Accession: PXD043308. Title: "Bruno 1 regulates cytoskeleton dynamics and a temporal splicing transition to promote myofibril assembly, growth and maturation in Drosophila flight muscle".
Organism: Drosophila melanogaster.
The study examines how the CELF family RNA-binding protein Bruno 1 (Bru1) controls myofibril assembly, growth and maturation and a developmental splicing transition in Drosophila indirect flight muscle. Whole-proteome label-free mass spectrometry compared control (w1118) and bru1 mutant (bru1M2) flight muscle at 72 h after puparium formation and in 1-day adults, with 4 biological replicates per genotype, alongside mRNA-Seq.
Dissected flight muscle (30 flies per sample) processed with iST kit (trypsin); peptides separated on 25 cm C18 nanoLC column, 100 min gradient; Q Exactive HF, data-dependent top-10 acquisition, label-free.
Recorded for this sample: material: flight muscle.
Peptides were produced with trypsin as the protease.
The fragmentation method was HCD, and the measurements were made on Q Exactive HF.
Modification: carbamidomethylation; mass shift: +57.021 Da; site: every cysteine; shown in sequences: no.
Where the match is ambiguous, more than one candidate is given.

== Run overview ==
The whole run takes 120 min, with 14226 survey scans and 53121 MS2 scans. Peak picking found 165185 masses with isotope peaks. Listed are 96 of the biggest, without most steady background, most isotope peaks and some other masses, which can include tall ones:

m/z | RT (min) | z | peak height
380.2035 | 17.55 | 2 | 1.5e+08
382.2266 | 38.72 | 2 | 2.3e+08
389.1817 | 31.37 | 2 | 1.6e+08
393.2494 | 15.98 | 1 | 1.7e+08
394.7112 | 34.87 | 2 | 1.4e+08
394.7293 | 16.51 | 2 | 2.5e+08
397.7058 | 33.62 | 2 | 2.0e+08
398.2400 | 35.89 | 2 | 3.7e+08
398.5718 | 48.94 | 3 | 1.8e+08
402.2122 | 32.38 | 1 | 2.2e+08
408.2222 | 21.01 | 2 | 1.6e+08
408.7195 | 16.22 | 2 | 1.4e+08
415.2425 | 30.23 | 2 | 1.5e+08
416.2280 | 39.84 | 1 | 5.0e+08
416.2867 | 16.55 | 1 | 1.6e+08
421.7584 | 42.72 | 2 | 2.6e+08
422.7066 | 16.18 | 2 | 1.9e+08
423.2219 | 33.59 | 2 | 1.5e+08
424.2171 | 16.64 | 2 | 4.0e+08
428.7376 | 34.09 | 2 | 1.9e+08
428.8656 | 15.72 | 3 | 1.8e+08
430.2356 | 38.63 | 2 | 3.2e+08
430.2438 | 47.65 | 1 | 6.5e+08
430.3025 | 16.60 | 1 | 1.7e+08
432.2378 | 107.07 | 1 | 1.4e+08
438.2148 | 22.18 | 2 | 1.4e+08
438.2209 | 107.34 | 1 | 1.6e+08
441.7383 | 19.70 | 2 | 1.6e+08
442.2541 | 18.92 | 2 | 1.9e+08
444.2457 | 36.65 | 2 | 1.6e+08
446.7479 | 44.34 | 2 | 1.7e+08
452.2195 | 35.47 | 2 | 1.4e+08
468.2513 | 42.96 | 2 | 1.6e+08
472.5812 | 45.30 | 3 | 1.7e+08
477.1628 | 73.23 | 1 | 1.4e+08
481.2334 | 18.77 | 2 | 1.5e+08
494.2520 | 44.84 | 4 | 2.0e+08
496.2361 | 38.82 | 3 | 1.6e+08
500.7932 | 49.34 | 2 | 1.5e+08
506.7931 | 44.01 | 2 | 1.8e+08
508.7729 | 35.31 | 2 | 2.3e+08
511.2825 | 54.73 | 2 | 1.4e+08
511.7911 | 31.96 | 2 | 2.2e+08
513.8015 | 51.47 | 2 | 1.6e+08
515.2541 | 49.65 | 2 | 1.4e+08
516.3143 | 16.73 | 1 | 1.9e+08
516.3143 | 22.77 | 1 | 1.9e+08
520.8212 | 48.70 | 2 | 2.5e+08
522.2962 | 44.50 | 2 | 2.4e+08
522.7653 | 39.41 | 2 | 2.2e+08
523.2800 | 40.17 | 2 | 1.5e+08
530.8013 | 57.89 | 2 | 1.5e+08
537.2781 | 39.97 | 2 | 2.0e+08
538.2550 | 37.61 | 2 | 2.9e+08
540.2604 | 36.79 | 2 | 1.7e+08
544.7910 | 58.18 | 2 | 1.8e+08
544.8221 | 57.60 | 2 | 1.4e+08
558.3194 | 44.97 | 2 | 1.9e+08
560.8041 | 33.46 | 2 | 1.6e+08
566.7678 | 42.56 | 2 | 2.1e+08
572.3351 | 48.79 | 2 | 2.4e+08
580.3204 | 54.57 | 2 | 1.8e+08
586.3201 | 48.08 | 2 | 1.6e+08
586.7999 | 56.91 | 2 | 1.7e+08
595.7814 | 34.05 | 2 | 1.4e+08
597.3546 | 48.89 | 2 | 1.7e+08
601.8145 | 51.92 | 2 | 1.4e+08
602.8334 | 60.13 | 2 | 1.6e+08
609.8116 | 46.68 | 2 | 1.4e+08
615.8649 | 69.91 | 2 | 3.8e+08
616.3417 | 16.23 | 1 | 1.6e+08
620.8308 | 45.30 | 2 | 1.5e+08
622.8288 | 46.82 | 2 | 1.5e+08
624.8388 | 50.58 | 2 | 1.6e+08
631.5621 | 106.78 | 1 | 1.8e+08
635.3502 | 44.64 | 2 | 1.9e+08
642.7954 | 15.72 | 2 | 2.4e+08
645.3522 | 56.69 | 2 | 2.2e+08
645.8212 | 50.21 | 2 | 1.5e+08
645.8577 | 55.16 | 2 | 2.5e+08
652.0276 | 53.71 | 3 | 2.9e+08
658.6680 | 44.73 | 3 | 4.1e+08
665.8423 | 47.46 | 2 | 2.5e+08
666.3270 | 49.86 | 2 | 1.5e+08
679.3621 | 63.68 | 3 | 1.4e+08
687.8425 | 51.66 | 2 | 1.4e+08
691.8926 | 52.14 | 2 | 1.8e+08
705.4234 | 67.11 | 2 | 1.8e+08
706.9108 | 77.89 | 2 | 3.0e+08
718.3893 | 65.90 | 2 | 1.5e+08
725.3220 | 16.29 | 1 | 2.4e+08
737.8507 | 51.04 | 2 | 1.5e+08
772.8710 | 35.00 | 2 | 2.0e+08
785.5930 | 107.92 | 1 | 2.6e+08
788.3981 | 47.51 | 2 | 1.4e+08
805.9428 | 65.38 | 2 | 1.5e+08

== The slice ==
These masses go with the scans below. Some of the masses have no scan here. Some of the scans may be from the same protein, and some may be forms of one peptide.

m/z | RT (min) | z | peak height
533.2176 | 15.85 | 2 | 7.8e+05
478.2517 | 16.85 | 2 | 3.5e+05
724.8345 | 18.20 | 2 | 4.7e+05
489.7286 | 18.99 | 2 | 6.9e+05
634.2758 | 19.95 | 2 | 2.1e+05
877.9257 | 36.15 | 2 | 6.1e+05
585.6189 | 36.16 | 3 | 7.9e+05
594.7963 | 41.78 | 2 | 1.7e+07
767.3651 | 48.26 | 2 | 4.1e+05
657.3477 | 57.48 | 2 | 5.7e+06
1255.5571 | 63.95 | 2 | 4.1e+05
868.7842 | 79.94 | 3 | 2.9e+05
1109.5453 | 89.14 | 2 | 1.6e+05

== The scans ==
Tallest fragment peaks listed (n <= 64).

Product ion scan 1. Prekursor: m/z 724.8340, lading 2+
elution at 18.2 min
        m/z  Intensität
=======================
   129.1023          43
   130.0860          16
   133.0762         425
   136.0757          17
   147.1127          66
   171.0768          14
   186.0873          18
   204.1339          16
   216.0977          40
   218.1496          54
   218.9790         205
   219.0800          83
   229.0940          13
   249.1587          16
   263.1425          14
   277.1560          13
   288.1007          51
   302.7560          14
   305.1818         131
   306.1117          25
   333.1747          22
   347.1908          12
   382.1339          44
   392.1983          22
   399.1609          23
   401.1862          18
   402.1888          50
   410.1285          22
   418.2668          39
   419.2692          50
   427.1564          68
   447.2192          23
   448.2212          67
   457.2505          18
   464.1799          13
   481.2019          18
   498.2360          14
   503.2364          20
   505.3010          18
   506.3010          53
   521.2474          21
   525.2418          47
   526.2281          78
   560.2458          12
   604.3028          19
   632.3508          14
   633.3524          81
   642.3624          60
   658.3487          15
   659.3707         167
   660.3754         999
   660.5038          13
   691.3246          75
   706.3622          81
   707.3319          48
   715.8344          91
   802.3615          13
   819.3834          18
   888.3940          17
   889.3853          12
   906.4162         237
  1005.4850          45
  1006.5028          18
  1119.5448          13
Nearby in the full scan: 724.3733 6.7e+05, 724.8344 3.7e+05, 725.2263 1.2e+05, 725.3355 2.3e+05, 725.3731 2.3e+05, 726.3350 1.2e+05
Assignments: 147.1127 = y1 +K; 218.1496 = y2 +A; 347.1908 = y3 +E; 691.3246 = y6 +SQE; 819.3834 = y7 +Q; 906.4162 = y8 +S; 1005.4850 = y9 +V; 216.0977 = b2 +QS; 129.1023 = y1-H2O; 130.0860 = y1-NH3; 802.3615 = y7-NH3; 401.1862 = y7-H2O^2; 889.3853 = y8-NH3; 427.1564 = b4-NH3; 525.2418 = b5-H2O; 526.2281 = b5-NH3; 715.8344 = precursor-H2O^2
Likeliest peptide: QSNNVSQSQEEAK (99%)

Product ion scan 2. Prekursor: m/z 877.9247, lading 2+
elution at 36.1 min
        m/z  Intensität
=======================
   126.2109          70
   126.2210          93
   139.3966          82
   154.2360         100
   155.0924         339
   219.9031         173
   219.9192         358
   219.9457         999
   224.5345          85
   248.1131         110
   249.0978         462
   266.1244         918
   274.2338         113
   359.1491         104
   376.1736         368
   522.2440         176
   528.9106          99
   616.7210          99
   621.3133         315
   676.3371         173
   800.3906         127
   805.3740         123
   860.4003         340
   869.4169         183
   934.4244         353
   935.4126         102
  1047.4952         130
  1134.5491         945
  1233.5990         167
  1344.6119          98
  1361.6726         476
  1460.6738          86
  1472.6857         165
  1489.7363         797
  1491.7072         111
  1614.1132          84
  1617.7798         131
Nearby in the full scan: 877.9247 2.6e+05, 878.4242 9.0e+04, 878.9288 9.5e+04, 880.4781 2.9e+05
Assignments: 676.3371 = y6; 805.3740 = y7 +E; 934.4244 = y8 +E; 1047.4952 = y9 +L; 1134.5491 = y10 +S; 1233.5990 = y11 +V; 1361.6726 = y12 +Q; 1489.7363 = y13 +Q; 1617.7798 = y14 +Q; 266.1244 = b2 +HQ; 522.2440 = b4 +QQ; 621.3133 = b5 +V; 1472.6857 = y13-NH3; 800.3906 = y14-H2O^2; 248.1131 = b2-H2O; 249.0978 = b2-NH3; 376.1736 = b3-H2O; 869.4169 = precursor-NH3^2
Likeliest peptide: HQQQVSLEEAQNTSR (99%)

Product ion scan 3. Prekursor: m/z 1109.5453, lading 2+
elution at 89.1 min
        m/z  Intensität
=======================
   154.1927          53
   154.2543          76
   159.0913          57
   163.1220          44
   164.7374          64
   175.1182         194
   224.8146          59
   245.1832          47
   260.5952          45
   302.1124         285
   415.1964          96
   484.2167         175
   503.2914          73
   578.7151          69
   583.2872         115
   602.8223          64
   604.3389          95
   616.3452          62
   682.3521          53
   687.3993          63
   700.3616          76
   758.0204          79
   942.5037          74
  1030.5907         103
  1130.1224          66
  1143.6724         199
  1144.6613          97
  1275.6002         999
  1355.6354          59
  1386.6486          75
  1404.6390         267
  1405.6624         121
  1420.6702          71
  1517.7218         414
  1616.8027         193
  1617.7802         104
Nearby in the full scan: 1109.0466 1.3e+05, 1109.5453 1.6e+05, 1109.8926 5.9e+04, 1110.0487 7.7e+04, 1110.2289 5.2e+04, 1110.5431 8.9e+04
Assignments: 175.1182 = y1 +R; 604.3389 = y6; 1275.6002 = y12; 1404.6390 = y13 +E; 1517.7218 = y14 +L; 1616.8027 = y15 +V; 302.1124 = b2 +DW; 415.1964 = b3 +L; 700.3616 = b6 +SVV; 484.2167 = b4-H2O; 583.2872 = b5-H2O; 682.3521 = b6-H2O; 159.0913 = immonium W
Likeliest peptide: DWLSVVLEPLCDADSSALAR at M+1 (90%)

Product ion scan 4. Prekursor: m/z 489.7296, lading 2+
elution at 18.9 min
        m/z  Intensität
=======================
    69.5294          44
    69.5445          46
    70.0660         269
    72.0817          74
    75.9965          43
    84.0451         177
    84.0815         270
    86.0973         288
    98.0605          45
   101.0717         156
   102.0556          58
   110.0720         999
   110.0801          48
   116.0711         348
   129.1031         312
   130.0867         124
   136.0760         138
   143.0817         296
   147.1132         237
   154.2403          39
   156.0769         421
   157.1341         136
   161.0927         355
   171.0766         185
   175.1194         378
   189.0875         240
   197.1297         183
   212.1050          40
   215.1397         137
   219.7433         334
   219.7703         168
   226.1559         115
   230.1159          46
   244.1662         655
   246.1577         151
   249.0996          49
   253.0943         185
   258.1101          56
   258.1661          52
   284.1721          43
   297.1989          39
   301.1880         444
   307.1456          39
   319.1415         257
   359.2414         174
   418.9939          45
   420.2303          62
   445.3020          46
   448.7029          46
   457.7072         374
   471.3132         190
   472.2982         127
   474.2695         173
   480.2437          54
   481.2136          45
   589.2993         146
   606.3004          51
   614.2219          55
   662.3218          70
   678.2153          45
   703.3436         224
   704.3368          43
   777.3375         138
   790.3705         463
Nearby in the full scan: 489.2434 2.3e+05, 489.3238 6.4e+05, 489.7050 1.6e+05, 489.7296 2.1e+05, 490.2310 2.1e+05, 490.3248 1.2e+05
Assignments: 175.1194 = y1 +R; 246.1577 = y2 +A; 359.2414 = y3 +I; 474.2695 = y4 +D; 589.2993 = y5 +D; 703.3436 = y6 +N; 790.3705 = y7 +S; 189.0875 = b2 +ST; 171.0766 = b2-H2O; 258.1101 = b3-H2O; 161.0927 = a2; 481.2136 = precursor-NH3^2; 86.0973 = immonium L/I
Likeliest peptide: STSNDDIAR (99%)

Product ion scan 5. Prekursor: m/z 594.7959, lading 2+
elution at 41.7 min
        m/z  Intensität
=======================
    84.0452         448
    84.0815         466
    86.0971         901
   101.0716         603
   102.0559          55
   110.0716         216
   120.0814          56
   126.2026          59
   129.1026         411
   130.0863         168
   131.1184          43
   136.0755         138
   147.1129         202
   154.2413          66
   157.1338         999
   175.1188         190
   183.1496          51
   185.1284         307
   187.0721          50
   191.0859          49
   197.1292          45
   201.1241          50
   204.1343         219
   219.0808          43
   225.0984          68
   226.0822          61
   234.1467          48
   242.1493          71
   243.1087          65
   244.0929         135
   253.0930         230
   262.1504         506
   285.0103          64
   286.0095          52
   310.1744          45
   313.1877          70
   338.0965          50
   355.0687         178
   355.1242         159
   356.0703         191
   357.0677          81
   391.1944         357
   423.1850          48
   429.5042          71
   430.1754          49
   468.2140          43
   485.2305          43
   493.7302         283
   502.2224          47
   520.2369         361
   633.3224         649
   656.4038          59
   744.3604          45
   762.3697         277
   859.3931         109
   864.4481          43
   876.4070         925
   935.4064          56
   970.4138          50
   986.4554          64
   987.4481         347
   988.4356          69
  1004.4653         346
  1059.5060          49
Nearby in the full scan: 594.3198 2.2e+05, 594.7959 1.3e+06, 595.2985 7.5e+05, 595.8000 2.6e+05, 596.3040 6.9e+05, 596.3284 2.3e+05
Assignments: 147.1129 = y1 +K; 204.1343 = y2 +G; 876.4070 = y9; 1004.4653 = y10 +Q; 185.1284 = b2 +AI; 313.1877 = b3 +Q; 129.1026 = y1-H2O; 130.0863 = y1-NH3; 986.4554 = y10-H2O; 493.7302 = y10-H2O^2; 157.1338 = a2; 242.1493 = IQ internal; 84.0452 = immonium Q-NH3; 84.0815 = immonium K-NH3; 86.0971 = immonium L/I; 101.0716 = immonium Q
Likeliest peptide: AIQQGSSTPDGK (60%)

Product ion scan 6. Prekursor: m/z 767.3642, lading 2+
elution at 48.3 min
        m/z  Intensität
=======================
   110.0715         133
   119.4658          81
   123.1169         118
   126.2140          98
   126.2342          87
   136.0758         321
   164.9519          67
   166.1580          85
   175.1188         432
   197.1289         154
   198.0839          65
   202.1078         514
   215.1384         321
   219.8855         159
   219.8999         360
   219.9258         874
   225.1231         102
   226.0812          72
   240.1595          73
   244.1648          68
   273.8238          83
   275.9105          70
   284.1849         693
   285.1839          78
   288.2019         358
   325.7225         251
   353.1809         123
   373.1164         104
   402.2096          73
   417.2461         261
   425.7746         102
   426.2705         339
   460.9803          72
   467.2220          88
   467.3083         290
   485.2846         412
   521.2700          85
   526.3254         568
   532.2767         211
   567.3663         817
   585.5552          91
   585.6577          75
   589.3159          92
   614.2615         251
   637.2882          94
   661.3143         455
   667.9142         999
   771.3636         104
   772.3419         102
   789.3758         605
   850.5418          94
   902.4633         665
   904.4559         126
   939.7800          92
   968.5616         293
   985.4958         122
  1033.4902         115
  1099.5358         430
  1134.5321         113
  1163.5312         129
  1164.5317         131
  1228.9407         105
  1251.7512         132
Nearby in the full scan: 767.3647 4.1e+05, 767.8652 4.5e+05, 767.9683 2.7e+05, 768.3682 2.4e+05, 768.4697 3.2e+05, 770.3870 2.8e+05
Assignments: 175.1188 = y1 +R; 288.2019 = y2 +L; 417.2461 = y3 +E; 532.2767 = y4 +D; 661.3143 = y5 +E; 789.3758 = y6 +Q; 902.4633 = y7 +L; 1163.5312 = y9 +NM[Oxidation]; 771.3636 = y6-H2O; 772.3419 = y6-NH3; 985.4958 = y8-CH4SO; 1099.5358 = y9-CH4SO; 637.2882 = y10-H2O^2; 225.1231 = b2-H2O; 353.1809 = b3-H2O; 467.2220 = b4-H2O; 614.2615 = b5-H2O; 215.1384 = a2; 1164.5317 = y9 M+1
Likeliest peptide: ELQNM[Oxidation]LQEDELR (99%)

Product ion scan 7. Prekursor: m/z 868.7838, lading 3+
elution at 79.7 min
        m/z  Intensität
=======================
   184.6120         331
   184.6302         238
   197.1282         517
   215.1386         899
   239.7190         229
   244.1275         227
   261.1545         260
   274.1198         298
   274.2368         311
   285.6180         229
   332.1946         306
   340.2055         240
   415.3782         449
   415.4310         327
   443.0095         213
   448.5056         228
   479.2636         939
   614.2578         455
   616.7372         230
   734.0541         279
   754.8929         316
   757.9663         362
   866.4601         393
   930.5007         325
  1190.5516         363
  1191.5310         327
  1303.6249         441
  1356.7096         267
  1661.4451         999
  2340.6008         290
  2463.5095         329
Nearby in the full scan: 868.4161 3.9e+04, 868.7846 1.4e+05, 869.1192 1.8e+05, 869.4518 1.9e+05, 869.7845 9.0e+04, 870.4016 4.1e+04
Assignments: 261.1545 = y2 +NK; 332.1946 = y3 +A; 479.2636 = y4 +F; 930.5007 = y16^2; 244.1275 = y2-NH3; 614.2578 = b5-H2O; 215.1386 = a2
Likeliest peptide: ELQNM[Oxidation]LQEDELRDAVLLVFANK (60%)

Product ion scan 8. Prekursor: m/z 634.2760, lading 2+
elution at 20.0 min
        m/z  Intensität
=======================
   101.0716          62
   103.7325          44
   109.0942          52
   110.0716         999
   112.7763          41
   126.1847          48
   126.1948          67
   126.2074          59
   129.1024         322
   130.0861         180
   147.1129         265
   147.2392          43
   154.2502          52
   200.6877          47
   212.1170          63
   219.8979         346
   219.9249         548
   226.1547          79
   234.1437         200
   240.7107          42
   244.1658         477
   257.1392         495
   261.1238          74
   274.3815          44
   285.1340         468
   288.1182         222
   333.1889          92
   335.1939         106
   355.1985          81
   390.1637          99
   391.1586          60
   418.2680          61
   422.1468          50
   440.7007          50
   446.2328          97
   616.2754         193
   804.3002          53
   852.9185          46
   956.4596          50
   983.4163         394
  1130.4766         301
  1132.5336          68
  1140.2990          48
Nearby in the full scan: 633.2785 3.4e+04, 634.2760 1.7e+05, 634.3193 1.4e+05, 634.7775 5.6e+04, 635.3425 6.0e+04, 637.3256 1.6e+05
Assignments: 147.1129 = y1 +K; 335.1939 = y3 +ST; 983.4163 = y9; 1130.4766 = y10 +F; 285.1340 = b2 +HF; 804.3002 = b7; 129.1024 = y1-H2O; 130.0861 = y1-NH3; 446.2328 = y4-H2O; 257.1392 = a2; 110.0716 = immonium H
Likeliest peptide: HFSTDSEESTK (99%)

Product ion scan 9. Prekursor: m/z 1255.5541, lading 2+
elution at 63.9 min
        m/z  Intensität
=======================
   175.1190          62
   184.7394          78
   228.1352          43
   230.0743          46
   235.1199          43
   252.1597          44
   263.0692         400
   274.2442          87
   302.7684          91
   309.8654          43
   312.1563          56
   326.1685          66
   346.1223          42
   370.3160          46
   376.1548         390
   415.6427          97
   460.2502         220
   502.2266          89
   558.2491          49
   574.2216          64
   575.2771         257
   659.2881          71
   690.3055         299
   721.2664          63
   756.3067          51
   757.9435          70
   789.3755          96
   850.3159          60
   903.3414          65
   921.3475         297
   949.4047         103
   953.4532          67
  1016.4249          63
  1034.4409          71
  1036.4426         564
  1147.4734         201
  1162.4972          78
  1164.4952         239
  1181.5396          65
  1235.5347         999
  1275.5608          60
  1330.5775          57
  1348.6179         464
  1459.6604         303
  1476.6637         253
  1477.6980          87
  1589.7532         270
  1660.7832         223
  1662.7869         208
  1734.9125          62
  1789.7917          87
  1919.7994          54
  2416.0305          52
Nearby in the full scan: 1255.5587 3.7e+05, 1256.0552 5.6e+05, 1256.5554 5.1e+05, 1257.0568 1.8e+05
Assignments: 460.2502 = y4; 575.2771 = y5 +D; 690.3055 = y6 +D; 789.3755 = y7 +V; 949.4047 = y8 +C; 1036.4426 = y9 +S; 1164.4952 = y10 +Q; 1235.5347 = y11 +A; 1348.6179 = y12 +I; 1476.6637 = y13 +Q; 1589.7532 = y14 +L; 1660.7832 = y15 +A; 263.0692 = b2 +M[Oxidation]D; 376.1548 = b3 +L; 721.2664 = b6 +SEE; 850.3159 = b7 +E; 921.3475 = b8 +A; 1034.4409 = b9 +L; 1162.4972 = b10 +Q; 1275.5608 = b11 +I; 558.2491 = y5-NH3; 1147.4734 = y10-NH3; 1459.6604 = y13-NH3; 312.1563 = b3-CH4SO; 574.2216 = b5-H2O; 903.3414 = b8-H2O; 1016.4249 = b9-H2O; 346.1223 = SEE internal
Likeliest peptide: M[Oxidation]DLSEEEALQIAQSCVDDNAQK (99%)

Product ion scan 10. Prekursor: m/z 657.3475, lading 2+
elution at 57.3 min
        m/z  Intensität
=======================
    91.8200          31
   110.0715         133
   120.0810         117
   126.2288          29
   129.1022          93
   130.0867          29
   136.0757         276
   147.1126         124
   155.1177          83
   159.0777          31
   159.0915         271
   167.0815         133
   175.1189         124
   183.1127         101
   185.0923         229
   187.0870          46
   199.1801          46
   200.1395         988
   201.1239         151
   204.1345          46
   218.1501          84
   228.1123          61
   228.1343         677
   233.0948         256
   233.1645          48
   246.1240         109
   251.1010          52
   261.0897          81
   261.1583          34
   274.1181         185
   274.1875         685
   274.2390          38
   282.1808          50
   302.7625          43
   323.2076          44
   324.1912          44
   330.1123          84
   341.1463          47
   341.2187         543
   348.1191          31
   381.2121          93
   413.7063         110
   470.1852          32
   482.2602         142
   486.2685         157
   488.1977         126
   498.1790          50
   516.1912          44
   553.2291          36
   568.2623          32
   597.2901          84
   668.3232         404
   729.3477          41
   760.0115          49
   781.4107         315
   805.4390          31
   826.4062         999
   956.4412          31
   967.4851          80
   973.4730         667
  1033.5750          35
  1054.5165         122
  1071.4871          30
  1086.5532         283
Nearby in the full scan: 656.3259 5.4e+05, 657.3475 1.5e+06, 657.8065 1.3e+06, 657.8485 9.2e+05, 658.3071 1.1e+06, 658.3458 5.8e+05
Assignments: 175.1189 = y1 +R; 274.1875 = y2 +V; 486.2685 = y4 +PD; 729.3477 = y6 +NE; 826.4062 = y7 +P; 413.7063 = y7^2; 973.4730 = y8 +F; 1086.5532 = y9 +I; 228.1343 = b2 +NL; 341.2187 = b3 +I; 956.4412 = y8-NH3; 323.2076 = b3-H2O; 324.1912 = b3-NH3; 200.1395 = a2; 233.1645 = IF-CO internal; 261.1583 = IF internal; 341.1463 = PNE internal; 553.2291 = PNEPD internal; 120.0810 = immonium F
Likeliest peptide: NLIFPNEPDVR (99%)
Probably mixed in: EMSWIADTYAK, charge 2, m/z 657.81; its peaks: 147.1126 = y1; 218.1501 = y2; 261.0897 = b2; 381.2121 = y3; 482.2602 = y4; 597.2901 = y5; 668.3232 = y6; 781.4107 = y7; 967.4851 = y8; 1054.5165 = y9

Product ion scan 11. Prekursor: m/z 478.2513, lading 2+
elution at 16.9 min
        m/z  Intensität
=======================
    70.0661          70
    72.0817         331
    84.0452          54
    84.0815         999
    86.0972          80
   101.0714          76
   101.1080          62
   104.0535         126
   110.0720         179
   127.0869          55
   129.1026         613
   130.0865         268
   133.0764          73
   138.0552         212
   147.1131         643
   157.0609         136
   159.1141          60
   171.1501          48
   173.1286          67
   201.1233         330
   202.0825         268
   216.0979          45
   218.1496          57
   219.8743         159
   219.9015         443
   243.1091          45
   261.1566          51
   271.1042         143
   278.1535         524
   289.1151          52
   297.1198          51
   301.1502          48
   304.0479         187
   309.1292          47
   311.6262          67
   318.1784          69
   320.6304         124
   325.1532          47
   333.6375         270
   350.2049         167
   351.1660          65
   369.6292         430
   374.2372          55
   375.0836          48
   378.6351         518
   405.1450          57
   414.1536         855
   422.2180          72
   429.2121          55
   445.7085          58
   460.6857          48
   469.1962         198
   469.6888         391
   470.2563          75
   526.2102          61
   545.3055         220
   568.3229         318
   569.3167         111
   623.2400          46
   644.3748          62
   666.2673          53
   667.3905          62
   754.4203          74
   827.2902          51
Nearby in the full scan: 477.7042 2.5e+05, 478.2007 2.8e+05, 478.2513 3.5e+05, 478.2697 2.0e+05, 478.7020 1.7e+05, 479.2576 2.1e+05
Assignments: 147.1131 = y1 +K; 374.2372 = y3 +NL; 568.3229 = y5 +GH; 667.3905 = y6 +V; 754.4203 = y7 +S; 202.0825 = b2 +SN; 289.1151 = b3 +S; 129.1026 = y1-H2O; 130.0865 = y1-NH3; 271.1042 = b3-H2O; 301.1502 = NSV internal; 309.1292 = GHN internal; 422.2180 = GHNL internal; 72.0817 = immonium V; 84.0815 = immonium K-NH3; 86.0972 = immonium L/I; 101.1080 = immonium K; 110.0720 = immonium H
Likeliest peptide: SNSVGHNLK (99%)

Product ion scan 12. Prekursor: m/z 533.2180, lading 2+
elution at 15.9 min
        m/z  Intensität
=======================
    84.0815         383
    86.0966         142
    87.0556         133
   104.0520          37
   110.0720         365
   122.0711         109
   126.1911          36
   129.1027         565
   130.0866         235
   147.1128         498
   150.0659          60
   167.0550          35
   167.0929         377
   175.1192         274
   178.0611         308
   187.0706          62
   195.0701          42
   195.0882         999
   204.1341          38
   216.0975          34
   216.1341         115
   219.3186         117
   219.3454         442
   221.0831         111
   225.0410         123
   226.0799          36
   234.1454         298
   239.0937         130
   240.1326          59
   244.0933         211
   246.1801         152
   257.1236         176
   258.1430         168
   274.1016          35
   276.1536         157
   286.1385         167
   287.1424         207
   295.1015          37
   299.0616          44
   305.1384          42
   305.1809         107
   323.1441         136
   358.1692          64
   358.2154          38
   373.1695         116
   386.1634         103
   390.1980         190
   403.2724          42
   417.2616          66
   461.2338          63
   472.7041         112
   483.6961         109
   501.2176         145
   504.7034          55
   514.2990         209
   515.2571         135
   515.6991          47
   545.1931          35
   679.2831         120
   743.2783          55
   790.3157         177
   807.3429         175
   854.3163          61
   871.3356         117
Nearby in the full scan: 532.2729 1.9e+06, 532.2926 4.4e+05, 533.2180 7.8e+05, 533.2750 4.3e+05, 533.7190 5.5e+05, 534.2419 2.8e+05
Assignments: 147.1128 = y1 +K; 234.1454 = y2 +S; 305.1809 = y3 +A; 743.2783 = y6 +CM[Oxidation]M; 871.3356 = y7 +Q; 504.7034 = y8^2 +H; 195.0882 = b2 +GH; 323.1441 = b3 +Q; 129.1027 = y1-H2O; 130.0866 = y1-NH3; 216.1341 = y2-H2O; 679.2831 = y6-CH4SO; 807.3429 = y7-CH4SO; 854.3163 = y7-NH3; 472.7041 = y8-CH4SO^2; 305.1384 = b3-H2O; 167.0929 = a2; 501.2176 = precursor-CH4SO^2; 84.0815 = immonium K-NH3; 104.0520 = immonium M; 110.0720 = immonium H
Likeliest peptide: GHQCM[Oxidation]MASK (55%); or GHQCMM[Oxidation]ASK (45%)
The doubt is over which residue is modified.

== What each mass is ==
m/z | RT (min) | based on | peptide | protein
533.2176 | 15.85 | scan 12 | GHQCM[Oxidation]MASK (site uncertain) | Obp99c
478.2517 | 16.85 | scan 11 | SNSVGHNLK | Mct1
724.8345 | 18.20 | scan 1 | QSNNVSQSQEEAK | Mct1
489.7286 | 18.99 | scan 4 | STSNDDIAR | Mct1
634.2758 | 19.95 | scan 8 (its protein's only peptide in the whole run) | HFSTDSEESTK | Hcs (rests on one peptide)
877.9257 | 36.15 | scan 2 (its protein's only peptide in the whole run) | HQQQVSLEEAQNTSR | Ras64B (rests on one peptide)
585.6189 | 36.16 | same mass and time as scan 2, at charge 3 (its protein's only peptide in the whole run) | HQQQVSLEEAQNTSR | Ras64B (rests on one peptide)
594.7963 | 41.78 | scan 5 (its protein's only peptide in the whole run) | AIQQGSSTPDGK (uncertain) | Ttc26, if the peptide is right (rests on one peptide)
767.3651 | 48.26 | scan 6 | ELQNM[Oxidation]LQEDELR | Arf4
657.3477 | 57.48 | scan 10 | NLIFPNEPDVR | Obp99c
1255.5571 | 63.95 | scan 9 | M[Oxidation]DLSEEEALQIAQSCVDDNAQK | Obp99c
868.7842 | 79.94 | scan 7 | ELQNM[Oxidation]LQEDELRDAVLLVFANK (uncertain) | Arf4, if the peptide is right
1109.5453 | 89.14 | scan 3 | DWLSVVLEPLCDADSSALAR at M+1 | -

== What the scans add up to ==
- Scans 1, 4 and 11: 3 peptides of EG:103B4.3 protein (Mct1, Q9W509). These scans cover residues 277-285, 313-321 and 387-399 of its 626 residues.
- Scans 9, 10 and 12: 3 peptides of GEO07291p1 (Obp99c, Q9VAI9). These scans cover residues 51-61, 91-112 and 122-130 of its 151 residues.